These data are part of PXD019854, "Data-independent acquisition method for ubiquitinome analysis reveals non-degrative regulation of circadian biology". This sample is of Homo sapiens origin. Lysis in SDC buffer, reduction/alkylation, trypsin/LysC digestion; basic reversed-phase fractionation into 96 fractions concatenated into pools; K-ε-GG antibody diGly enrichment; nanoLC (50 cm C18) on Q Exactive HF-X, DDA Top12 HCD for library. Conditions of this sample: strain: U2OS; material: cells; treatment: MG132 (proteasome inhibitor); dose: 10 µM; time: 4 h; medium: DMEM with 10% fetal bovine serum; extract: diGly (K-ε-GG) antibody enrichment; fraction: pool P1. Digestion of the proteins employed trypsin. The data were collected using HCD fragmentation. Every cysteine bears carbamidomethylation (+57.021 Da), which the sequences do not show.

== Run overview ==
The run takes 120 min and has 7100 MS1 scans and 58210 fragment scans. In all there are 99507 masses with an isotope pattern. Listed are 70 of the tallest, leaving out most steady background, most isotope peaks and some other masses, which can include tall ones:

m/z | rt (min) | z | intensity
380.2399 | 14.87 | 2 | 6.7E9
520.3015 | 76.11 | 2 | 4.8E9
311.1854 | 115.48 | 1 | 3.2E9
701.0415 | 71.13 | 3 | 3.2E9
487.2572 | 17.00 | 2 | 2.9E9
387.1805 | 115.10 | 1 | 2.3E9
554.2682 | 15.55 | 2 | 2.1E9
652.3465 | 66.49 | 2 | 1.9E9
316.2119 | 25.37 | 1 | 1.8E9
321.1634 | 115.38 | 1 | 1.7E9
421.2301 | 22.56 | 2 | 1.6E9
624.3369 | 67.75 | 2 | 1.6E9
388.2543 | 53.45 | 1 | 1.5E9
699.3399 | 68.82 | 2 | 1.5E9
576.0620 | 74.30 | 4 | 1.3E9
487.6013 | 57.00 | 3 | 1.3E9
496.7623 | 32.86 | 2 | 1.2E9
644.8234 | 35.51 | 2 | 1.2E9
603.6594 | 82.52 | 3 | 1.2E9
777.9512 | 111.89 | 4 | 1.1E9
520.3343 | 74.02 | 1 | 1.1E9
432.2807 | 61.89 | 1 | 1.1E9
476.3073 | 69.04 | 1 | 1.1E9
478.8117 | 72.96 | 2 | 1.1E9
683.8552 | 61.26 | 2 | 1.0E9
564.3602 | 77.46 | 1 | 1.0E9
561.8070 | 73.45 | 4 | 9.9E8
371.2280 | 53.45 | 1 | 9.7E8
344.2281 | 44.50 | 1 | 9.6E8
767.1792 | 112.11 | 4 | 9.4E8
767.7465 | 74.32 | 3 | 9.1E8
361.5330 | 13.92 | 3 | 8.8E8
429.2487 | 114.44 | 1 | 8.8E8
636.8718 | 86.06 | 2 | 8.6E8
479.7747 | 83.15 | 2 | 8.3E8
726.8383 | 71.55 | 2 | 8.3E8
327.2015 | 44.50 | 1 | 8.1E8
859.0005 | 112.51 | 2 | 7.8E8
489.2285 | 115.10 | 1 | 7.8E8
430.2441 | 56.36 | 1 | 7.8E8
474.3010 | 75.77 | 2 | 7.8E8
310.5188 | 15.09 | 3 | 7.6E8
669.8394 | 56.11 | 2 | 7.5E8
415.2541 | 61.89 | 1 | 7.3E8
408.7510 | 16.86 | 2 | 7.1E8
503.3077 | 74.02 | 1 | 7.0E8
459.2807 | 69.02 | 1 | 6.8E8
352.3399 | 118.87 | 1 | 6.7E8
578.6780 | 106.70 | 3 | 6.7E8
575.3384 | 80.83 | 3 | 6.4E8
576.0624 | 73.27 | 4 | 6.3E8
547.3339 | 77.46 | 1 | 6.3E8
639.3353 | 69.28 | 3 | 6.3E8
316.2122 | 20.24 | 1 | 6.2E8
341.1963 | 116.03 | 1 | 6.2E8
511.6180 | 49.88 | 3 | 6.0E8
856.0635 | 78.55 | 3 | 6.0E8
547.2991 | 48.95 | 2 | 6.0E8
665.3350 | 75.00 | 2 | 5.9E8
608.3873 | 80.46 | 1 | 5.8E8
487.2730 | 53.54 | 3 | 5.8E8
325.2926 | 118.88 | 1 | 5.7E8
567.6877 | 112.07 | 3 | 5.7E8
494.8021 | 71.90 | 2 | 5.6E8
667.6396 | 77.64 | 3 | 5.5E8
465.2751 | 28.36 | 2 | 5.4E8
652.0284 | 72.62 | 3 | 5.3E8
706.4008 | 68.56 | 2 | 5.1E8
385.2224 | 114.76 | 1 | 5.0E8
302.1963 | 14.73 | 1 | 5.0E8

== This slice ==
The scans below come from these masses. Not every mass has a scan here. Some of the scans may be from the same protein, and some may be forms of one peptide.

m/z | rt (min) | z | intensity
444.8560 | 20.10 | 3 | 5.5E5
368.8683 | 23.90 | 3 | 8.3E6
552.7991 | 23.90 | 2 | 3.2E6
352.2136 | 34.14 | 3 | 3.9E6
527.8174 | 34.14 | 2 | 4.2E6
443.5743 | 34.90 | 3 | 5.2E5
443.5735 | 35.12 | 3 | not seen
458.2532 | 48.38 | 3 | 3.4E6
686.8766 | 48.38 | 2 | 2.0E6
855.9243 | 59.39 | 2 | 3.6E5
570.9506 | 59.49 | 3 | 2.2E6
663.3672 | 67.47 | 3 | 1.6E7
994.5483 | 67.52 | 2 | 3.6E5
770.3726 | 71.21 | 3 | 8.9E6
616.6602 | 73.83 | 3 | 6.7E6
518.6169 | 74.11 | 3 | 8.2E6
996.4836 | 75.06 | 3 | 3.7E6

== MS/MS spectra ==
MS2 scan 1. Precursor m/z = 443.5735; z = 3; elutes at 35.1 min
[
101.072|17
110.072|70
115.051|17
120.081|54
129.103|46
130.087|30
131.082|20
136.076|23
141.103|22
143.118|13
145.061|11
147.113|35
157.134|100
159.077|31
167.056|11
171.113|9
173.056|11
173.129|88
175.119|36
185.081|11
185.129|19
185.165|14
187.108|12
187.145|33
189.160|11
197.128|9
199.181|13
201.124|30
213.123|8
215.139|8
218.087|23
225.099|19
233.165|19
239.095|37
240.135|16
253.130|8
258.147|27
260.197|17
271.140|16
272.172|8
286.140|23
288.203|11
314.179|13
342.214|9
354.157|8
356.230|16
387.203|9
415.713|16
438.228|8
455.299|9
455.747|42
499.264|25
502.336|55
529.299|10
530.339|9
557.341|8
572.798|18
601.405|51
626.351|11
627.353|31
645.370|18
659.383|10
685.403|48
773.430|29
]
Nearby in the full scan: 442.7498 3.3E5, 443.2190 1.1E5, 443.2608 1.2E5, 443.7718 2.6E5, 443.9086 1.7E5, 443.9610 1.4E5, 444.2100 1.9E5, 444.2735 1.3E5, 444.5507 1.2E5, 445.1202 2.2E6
Labelled peaks:
immonium Q 101.07
immonium H 110.07
immonium F 120.08
a_2+ 157.13
y_1+ 175.12
b_2+ 185.13
y_2+ 288.20
y_4-H2O++ 314.18
y_6++ 455.75
y_7++ 499.26
y_3+ 530.34
y_8++ 572.80
y_4-H2O+ 627.35
y_4+ 645.37
y_5+ 773.43
Top candidate: ALFSHQDK[GG]LR
Reliability: 99%
Alternatives: none found

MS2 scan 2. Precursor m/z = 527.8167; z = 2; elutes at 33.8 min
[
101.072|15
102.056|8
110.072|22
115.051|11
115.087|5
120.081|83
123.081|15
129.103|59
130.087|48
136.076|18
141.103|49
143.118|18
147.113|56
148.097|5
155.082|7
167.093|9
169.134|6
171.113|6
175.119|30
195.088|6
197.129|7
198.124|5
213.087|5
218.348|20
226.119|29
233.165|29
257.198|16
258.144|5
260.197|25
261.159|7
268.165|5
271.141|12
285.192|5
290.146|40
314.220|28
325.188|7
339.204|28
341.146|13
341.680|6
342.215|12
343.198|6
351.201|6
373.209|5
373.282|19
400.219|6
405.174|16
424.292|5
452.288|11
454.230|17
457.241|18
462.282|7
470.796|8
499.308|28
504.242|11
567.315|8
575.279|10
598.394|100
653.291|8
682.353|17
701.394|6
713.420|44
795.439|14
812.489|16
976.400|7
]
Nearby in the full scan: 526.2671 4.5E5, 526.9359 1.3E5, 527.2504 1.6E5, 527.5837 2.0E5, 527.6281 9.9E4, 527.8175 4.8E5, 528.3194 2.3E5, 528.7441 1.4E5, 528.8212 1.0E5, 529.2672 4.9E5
Labelled peaks:
immonium Q 101.07
y_1-H2O+ 129.10
y_1-NH3+ 130.09
y_1+ 147.11
y_2+ 260.20
a_2+ 314.22
b_2-NH3+ 325.19
int PQL 339.20
int DPQ 341.15
b_5++ 341.68
b_2+ 342.22
y_3+ 373.28
int PQLL 452.29
int DPQL 454.23
b_3+ 457.24
y_5+ 598.39
b_5+ 682.35
y_6+ 713.42
b_6+ 795.44
y_7+ 812.49
Top candidate: K[GG]VDPQLLK
Reliability: 99%
Alternatives: none found

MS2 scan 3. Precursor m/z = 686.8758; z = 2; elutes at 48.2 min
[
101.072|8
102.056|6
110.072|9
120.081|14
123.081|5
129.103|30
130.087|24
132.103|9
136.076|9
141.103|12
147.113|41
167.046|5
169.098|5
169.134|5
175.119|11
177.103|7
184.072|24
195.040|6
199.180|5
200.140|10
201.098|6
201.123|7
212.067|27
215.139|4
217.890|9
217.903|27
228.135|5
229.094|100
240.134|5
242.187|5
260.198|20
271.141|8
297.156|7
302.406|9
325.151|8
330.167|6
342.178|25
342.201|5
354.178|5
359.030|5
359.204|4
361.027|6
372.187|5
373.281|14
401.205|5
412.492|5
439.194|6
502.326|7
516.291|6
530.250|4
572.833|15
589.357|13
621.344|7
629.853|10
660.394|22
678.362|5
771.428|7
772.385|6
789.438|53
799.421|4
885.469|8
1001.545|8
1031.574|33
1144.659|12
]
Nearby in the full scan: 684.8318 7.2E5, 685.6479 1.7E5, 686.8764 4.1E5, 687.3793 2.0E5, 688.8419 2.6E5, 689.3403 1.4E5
Labelled peaks:
immonium E 102.06
y_1-H2O+ 129.10
y_1-NH3+ 130.09
y_1+ 147.11
int NI-CO 200.14
a_2+ 201.10
b_2-NH3+ 212.07
int NI 228.14
b_2+ 229.09
y_2-H2O+ 242.19
y_2+ 260.20
b_3-NH3+ 325.15
int SEL 330.17
b_3+ 342.18
int K[GG]E-H2O 354.18
int K[GG]E 372.19
y_3+ 373.28
int ASEL 401.21
y_4+ 502.33
y_8++ 516.29
y_9++ 572.83
y_5+ 589.36
y_10-NH3++ 621.34
y_10++ 629.85
y_6+ 660.39
prec-NH3++ 678.36
y_7-H2O+ 771.43
y_7+ 789.44
y_8+ 1031.57
y_9+ 1144.66
Top candidate: NNIK[GG]EASELLK
Reliability: 99%
Alternatives: none found

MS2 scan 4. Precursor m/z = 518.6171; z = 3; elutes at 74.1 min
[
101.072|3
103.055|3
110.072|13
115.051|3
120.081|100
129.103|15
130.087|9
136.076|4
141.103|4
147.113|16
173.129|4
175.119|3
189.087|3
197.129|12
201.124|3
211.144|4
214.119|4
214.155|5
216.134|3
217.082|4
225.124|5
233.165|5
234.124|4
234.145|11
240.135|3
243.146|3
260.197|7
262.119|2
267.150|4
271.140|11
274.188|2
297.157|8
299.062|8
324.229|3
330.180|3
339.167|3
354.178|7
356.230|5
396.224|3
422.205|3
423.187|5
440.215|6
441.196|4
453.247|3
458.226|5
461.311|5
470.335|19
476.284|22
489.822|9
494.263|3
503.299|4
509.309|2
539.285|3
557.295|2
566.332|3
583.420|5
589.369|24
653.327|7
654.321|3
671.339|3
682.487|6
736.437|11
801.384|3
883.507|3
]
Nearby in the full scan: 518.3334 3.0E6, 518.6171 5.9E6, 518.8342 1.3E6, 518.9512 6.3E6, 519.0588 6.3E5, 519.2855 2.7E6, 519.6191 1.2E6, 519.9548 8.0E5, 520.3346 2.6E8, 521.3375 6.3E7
Labelled peaks:
a_1+ 101.07
immonium F 120.08
y_1-H2O+ 129.10
y_1-NH3+ 130.09
y_1+ 147.11
int TV-CO 173.13
int DT-CO 189.09
int TV 201.12
int VN 214.12
a_2+ 214.16
y_2-H2O+ 216.13
int DT 217.08
b_2-NH3+ 225.12
int NF-CO 234.12
y_2+ 234.15
int NF 262.12
int K[GG]S 330.18
b_3-H2O+ 339.17
int LK[GG] 356.23
b_4-H2O+ 440.22
b_4-NH3+ 441.20
b_4+ 458.23
y_3+ 476.28
int FLK[GG] 503.30
b_5-H2O+ 539.29
b_5+ 557.30
y_4+ 589.37
b_6-H2O+ 653.33
b_6+ 671.34
y_5+ 736.44
b_7-NH3+ 801.38
y_6+ 883.51
Top candidate: QLDTVNFFLK[GG]SK
Reliability: 99%
Alternatives: none found

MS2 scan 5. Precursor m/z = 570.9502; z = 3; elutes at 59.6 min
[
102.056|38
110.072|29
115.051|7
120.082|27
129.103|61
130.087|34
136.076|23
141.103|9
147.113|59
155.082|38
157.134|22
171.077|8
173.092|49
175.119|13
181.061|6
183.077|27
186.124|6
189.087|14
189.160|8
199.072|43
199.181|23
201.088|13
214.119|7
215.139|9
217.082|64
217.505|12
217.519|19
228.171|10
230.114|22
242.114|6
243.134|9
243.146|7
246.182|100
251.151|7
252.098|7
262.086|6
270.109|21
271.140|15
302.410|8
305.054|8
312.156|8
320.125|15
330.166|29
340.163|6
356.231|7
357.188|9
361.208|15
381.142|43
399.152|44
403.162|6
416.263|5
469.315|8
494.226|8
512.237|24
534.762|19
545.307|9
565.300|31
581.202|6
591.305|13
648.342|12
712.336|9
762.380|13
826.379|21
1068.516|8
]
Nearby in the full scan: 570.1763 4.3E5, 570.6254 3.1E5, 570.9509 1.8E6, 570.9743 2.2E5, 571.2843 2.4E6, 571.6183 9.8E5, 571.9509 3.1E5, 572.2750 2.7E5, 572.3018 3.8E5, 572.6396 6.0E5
Labelled peaks:
a_1+ 102.06
immonium F 120.08
y_1-H2O+ 129.10
y_1-NH3+ 130.09
y_1+ 147.11
a_2+ 173.09
b_2-H2O+ 183.08
int SE-CO 189.09
int SE-H2O 199.07
b_2+ 201.09
int EL-CO 215.14
int SE 217.08
y_2-H2O+ 228.17
int EL 243.13
y_2+ 246.18
int NM[Oxidation] 262.09
b_3-H2O+ 270.11
int SEL-H2O 312.16
int GFD 320.13
int SEL 330.17
int LK[GG] 356.23
int K[GG]N 357.19
y_3+ 361.21
b_4-H2O+ 399.15
int LLK[GG] 469.32
b_5-H2O+ 512.24
y_8++ 534.76
y_5+ 565.30
y_9++ 591.31
y_6-CH4SO+ 648.34
y_6+ 712.34
y_7-CH4SO+ 762.38
y_7+ 826.38
y_8+ 1068.52
Top candidate: EASELLK[GG]NM[Oxidation]GFDVK
Reliability: 99%
Alternatives: none found

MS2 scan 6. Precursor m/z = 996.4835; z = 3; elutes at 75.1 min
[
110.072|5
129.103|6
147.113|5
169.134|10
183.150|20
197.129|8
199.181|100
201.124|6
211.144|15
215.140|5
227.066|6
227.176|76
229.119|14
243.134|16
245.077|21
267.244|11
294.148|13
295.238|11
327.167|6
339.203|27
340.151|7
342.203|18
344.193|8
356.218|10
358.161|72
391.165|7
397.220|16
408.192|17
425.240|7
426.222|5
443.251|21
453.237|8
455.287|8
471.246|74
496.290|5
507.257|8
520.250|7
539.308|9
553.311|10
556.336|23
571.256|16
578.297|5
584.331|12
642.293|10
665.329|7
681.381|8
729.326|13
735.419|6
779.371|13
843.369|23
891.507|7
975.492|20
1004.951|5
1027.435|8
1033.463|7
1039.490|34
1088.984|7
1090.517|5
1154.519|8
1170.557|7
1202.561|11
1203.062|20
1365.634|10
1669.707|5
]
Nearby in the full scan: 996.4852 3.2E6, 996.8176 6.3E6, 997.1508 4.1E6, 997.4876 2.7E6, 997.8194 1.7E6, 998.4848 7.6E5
Labelled peaks:
y_1-H2O+ 129.10
y_1+ 147.11
int PV-CO 169.13
int LP-CO 183.15
int PV 197.13
a_2+ 199.18
int DL-CO 201.12
int LP 211.14
int LE-CO 215.14
int ED-H2O 227.07
b_2+ 227.18
int DL 229.12
int LE 243.13
int ED 245.08
y_2+ 294.15
int PIQ 339.20
int LED-H2O 340.15
y_3-CH4SO+ 344.19
b_3+ 356.22
int LED 358.16
y_3-NH3+ 391.17
int GPK[GG] 397.22
y_3+ 408.19
a_4+ 443.25
b_4-H2O+ 453.24
b_4+ 471.25
int PK[GG]GV 496.29
y_4-CH4SO+ 507.26
y_9++ 520.25
a_5+ 556.34
y_4+ 571.26
y_5-CH4SO+ 578.30
b_5+ 584.33
y_5+ 642.29
y_6-CH4SO+ 665.33
b_6+ 681.38
y_6+ 729.33
int PIQGPK[GG] 735.42
y_7-CH4SO+ 779.37
y_7+ 843.37
y_9-CH4SO+ 975.49
y_17++ 1004.95
y_18++ 1033.46
y_9+ 1039.49
y_19-NH3++ 1088.98
y_10-CH4SO+ 1090.52
y_10+ 1154.52
y_21-CH4SO++ 1170.56
y_21++ 1202.56
y_21++ iso1 1203.06
y_15+ 1669.71
Top candidate: ILEDLPIQGPK[GG]GVDEDDPVNSAYNM[Oxidation]K
Reliability: 99%
Alternatives: none found

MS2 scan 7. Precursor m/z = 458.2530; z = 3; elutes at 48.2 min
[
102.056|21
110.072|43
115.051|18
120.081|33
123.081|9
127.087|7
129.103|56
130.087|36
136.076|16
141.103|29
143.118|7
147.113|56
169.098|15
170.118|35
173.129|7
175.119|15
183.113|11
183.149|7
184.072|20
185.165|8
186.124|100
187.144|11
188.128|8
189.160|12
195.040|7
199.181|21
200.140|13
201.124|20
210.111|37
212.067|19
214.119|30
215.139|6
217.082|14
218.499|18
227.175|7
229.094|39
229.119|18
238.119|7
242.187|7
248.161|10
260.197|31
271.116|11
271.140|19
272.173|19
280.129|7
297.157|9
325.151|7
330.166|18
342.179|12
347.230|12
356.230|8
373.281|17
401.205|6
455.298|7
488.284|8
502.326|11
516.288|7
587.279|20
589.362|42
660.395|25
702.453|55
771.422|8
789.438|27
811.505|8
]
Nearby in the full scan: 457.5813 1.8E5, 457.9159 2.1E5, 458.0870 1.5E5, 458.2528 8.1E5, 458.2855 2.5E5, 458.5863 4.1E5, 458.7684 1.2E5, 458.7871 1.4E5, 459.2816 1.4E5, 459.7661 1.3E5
The same neutral mass as scan 3, at another charge and at about the same time. The peaks in common include scan 3's y_1+, y_2+, y_3+, y_4+, y_5+, y_6+, y_7+ and y_8++.
Labelled peaks:
immonium E 102.06
y_1-H2O+ 129.10
y_1-NH3+ 130.09
y_1+ 147.11
y_3++ 187.14
b_2-NH3+ 212.07
b_2+ 229.09
y_2-H2O+ 242.19
y_2+ 260.20
b_3-NH3+ 325.15
int SEL 330.17
b_3+ 342.18
y_3+ 373.28
int ASEL 401.21
y_4+ 502.33
y_8++ 516.29
y_5+ 589.36
y_6+ 660.40
y_7-H2O+ 771.42
y_7+ 789.44
Top candidate: NNIK[GG]EASELLK
Reliability: 99%
Alternatives: none found

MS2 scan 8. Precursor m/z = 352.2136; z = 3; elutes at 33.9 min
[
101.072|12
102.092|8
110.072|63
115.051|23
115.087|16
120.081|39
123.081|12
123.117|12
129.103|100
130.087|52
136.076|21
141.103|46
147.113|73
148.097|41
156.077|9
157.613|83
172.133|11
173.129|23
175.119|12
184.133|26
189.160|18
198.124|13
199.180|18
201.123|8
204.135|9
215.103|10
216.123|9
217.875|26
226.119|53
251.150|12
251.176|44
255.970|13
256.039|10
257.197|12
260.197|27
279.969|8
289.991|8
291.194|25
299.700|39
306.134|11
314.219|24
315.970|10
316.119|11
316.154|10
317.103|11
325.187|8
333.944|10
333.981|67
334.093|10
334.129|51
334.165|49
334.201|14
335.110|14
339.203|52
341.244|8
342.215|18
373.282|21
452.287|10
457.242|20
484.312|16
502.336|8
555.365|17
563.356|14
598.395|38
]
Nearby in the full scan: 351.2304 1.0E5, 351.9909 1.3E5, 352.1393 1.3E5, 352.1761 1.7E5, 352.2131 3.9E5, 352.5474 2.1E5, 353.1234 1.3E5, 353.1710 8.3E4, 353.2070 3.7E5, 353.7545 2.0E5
Same neutral mass as scan 2, at another charge and at about the same time. Recurring here: scan 2's b_2+, b_3+, y_1+, y_2+, y_3+ and y_5+.
Labelled peaks:
immonium Q 101.07
y_1-H2O+ 129.10
y_1-NH3+ 130.09
y_1+ 147.11
y_4++ 251.18
y_2+ 260.20
y_5++ 299.70
a_2+ 314.22
b_2-NH3+ 325.19
int PQL 339.20
b_2+ 342.22
y_3+ 373.28
int PQLL 452.29
b_3+ 457.24
y_4-NH3+ 484.31
y_5+ 598.40
Top candidate: K[GG]VDPQLLK
Reliability: 99%
Alternatives: none found

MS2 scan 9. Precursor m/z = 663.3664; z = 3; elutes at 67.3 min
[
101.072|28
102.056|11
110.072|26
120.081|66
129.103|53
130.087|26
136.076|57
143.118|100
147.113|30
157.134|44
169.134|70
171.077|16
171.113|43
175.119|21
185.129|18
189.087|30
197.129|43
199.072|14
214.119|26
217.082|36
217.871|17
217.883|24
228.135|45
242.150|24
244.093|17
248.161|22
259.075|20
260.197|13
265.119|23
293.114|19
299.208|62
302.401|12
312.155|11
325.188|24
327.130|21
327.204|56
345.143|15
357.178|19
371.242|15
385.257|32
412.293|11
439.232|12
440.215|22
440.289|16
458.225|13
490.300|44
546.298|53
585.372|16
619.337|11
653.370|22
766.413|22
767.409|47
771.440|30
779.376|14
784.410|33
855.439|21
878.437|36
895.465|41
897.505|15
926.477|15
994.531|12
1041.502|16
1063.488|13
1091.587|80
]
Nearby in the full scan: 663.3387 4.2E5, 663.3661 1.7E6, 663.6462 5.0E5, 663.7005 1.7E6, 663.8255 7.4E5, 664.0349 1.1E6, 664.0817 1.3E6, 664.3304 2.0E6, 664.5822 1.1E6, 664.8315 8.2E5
Labelled peaks:
immonium Q 101.07
y_1-H2O+ 129.10
y_1-NH3+ 130.09
immonium Y 136.08
a_2+ 143.12
y_1+ 147.11
int PV-CO 169.13
b_2+ 171.11
int DT-CO 189.09
int PV 197.13
int DT-H2O 199.07
int GGV 214.12
int DT 217.08
b_3+ 228.14
int IQ 242.15
int QD 244.09
y_2+ 248.16
a_4+ 299.21
int PVQ 325.19
int QDT-H2O 327.13
b_4+ 327.20
int QDT 345.14
int IQD 357.18
a_5+ 412.29
y_6-H2O++ 439.23
b_5+ 440.29
int IQDT 458.23
y_3+ 490.30
y_8++ 546.30
y_4+ 653.37
b_8-H2O+ 766.41
y_5+ 767.41
y_6-NH3+ 878.44
y_6+ 895.47
b_9+ 897.51
y_7+ 994.53
y_8+ 1091.59
Top candidate: IGGVIQDTLPVQNYK[GG]TK
Reliability: 99%
Alternatives: none found

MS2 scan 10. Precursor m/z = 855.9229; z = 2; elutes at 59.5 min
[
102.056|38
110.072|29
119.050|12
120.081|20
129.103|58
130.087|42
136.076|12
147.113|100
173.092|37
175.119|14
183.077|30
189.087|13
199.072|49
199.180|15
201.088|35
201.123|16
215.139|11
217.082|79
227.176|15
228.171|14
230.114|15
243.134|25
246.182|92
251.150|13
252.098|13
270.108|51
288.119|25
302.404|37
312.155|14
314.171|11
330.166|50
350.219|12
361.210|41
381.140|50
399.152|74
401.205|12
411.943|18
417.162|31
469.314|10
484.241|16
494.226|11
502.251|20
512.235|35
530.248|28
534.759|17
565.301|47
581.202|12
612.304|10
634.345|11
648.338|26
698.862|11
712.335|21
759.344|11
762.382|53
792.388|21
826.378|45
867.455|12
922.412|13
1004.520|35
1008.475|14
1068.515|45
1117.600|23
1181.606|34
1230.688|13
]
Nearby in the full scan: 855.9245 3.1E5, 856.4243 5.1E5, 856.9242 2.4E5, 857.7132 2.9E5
The same neutral mass as scan 5, in a different charge state and at about the same time. Shared peaks include that scan's y_1+, y_2+, y_3+, y_5+, y_6+, y_7+, y_8+ and y_8++.
Labelled peaks:
a_1+ 102.06
immonium F 120.08
y_1-H2O+ 129.10
y_1-NH3+ 130.09
y_1+ 147.11
a_2+ 173.09
b_2-H2O+ 183.08
int SE-CO 189.09
int SE-H2O 199.07
int LL-CO 199.18
b_2+ 201.09
int EL-CO 215.14
int SE 217.08
int LL 227.18
y_2-H2O+ 228.17
int EL 243.13
y_2+ 246.18
b_3-H2O+ 270.11
b_3+ 288.12
int SEL-H2O 312.16
int SEL 330.17
y_3+ 361.21
b_4-H2O+ 399.15
int ASEL 401.21
b_4+ 417.16
int LLK[GG] 469.31
a_5+ 502.25
b_5-H2O+ 512.24
b_5+ 530.25
y_8++ 534.76
y_5+ 565.30
y_6-CH4SO+ 648.34
y_6+ 712.34
y_7-CH4SO+ 762.38
y_7+ 826.38
b_7-H2O+ 867.46
y_8-CH4SO+ 1004.52
y_8+ 1068.52
y_9-CH4SO+ 1117.60
y_9+ 1181.61
y_10-CH4SO+ 1230.69
Top candidate: EASELLK[GG]NM[Oxidation]GFDVK
Reliability: 99%
Alternatives: none found

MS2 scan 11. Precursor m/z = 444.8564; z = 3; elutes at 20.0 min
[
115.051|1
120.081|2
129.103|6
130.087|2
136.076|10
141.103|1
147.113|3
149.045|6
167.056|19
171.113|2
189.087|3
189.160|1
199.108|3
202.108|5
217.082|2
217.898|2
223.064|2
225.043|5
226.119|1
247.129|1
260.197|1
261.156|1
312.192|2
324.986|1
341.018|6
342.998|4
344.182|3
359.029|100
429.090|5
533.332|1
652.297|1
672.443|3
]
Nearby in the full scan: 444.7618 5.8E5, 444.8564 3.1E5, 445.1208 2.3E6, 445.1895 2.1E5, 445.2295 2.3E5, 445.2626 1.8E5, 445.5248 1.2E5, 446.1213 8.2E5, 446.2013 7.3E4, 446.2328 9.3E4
Labelled peaks:
immonium F 120.08
y_1-H2O+ 129.10
y_1-NH3+ 130.09
immonium Y 136.08
y_1+ 147.11
y_2+ 261.16
y_5+ 652.30
Top candidate: YDCK[GG]DEFNK
Reliability: 90%
Alternatives: none found

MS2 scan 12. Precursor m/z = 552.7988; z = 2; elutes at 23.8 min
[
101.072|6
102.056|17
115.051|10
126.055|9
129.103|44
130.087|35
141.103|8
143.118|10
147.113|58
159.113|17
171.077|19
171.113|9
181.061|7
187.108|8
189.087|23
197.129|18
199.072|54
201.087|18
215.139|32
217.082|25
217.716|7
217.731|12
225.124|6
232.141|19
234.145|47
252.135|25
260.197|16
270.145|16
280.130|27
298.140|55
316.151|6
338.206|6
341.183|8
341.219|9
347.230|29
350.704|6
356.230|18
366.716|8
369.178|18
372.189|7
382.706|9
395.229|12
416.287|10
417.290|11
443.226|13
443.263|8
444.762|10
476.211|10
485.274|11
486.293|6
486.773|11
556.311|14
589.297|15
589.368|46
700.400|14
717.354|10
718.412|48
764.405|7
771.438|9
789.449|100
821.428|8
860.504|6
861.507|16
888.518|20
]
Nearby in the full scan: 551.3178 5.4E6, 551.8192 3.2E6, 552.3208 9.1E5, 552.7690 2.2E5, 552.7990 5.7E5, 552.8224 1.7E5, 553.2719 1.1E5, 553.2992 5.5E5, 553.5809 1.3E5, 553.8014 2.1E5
Labelled peaks:
a_1+ 102.06
y_1-H2O+ 129.10
y_1-NH3+ 130.09
int VA-CO 143.12
y_1+ 147.11
int SV-CO 159.11
int VA 171.11
int SV 187.11
a_2+ 189.09
b_2-H2O+ 199.07
int AE 201.09
b_2+ 217.08
y_2+ 234.15
b_3-H2O+ 298.14
b_3+ 316.15
y_3+ 347.23
y_5-H2O++ 350.70
int K[GG]L 356.23
b_4-H2O+ 369.18
int EK[GG] 372.19
y_6++ 395.23
int AEK[GG] 443.23
int K[GG]LS 443.26
y_7++ 444.76
int EK[GG]L 485.27
int AEK[GG]L 556.31
y_4+ 589.37
y_5-H2O+ 700.40
y_5+ 718.41
y_6-H2O+ 771.44
y_6+ 789.45
y_7+ 888.52
Top candidate: ESVAEK[GG]LSK
Reliability: 99%
Alternatives: none found

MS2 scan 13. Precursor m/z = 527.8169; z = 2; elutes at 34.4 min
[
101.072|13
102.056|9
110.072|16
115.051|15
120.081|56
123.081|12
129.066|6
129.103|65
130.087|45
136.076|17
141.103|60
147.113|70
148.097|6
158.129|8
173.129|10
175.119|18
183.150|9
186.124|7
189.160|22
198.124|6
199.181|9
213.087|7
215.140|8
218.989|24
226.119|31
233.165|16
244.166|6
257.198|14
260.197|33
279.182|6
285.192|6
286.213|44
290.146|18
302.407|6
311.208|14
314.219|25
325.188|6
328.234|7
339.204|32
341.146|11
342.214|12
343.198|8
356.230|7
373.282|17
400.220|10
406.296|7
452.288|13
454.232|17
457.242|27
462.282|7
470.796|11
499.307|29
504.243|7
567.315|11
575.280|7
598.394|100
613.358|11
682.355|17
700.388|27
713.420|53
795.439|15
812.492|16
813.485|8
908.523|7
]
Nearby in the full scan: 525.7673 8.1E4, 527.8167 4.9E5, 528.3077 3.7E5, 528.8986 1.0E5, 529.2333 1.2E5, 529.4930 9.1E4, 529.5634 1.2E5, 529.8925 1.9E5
Same neutral mass as scan 8, in a different charge state. Recurring here: scan 8's b_2+, b_3+, y_1+, y_2+, y_3+ and y_5+.
Labelled peaks:
immonium Q 101.07
y_1-H2O+ 129.10
y_1-NH3+ 130.09
y_1+ 147.11
y_2+ 260.20
a_2+ 314.22
b_2-NH3+ 325.19
int PQL 339.20
int DPQ 341.15
b_2+ 342.21
y_3+ 373.28
int PQLL 452.29
int DPQL 454.23
b_3+ 457.24
y_5+ 598.39
b_5+ 682.36
y_6+ 713.42
b_6+ 795.44
y_7+ 812.49
b_7+ 908.52
Top candidate: K[GG]VDPQLLK
Reliability: 99%
Alternatives: none found

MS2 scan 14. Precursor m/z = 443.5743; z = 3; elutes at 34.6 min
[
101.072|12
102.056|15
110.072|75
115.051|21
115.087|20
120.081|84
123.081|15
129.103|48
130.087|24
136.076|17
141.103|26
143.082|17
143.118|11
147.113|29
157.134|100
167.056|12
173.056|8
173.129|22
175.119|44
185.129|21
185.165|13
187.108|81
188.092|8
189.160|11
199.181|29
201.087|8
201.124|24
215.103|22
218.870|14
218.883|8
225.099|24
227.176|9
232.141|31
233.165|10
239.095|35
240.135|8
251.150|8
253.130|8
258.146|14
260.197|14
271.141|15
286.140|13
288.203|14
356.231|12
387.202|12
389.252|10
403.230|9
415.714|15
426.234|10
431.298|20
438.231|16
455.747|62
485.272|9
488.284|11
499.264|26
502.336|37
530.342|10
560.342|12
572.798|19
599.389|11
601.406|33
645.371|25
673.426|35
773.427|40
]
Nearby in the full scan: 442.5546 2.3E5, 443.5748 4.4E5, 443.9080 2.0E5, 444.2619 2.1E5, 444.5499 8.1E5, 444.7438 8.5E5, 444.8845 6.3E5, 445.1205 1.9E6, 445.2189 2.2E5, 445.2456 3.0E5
The same precursor as scan 1. The peaks in common include scan 1's y_1+, y_2+, y_3+, y_4+, y_5+, y_6++, y_7++ and y_8++.
Labelled peaks:
immonium Q 101.07
immonium H 110.07
immonium F 120.08
a_2+ 157.13
y_1+ 175.12
b_2+ 185.13
y_2+ 288.20
y_6++ 455.75
y_7++ 499.26
y_3+ 530.34
y_8++ 572.80
y_4+ 645.37
y_5+ 773.43
Top candidate: ALFSHQDK[GG]LR
Reliability: 99%
Alternatives: none found

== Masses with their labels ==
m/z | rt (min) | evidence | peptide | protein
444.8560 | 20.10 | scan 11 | YDCK[GG]DEFNK | SPG11
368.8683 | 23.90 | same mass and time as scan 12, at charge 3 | ESVAEK[GG]LSK | SPG11
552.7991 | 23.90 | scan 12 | ESVAEK[GG]LSK | SPG11
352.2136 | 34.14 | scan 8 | K[GG]VDPQLLK | SPG11
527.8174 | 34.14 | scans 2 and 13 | K[GG]VDPQLLK | SPG11
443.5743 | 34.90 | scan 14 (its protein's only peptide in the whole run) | ALFSHQDK[GG]LR | HERC2P3 (rests on one peptide)
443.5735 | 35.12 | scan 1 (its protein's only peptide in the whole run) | ALFSHQDK[GG]LR | HERC2P3 (rests on one peptide)
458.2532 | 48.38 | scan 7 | NNIK[GG]EASELLK | SPG11
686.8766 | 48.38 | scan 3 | NNIK[GG]EASELLK | SPG11
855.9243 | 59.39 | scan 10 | EASELLK[GG]NM[Oxidation]GFDVK | SPG11
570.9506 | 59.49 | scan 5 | EASELLK[GG]NM[Oxidation]GFDVK | SPG11
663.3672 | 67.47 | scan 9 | IGGVIQDTLPVQNYK[GG]TK | SPG11
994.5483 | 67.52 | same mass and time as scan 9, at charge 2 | IGGVIQDTLPVQNYK[GG]TK | SPG11
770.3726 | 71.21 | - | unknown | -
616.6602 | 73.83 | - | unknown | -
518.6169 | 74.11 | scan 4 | QLDTVNFFLK[GG]SK | SPG11
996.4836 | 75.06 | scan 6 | ILEDLPIQGPK[GG]GVDEDDPVNSAYNM[Oxidation]K | SPG11

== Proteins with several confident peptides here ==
- Scans 2, 3, 4, 5, 6, 7, 8, 9, 10, 11, 12 and 13: 8 peptides of Spatacsin (SPG11, Q96JI7). These scans cover residues 301-326, 541-552, 736-753, 836-844, 967-983, 1110-1117 and 1295-1303 of its 2443 residues.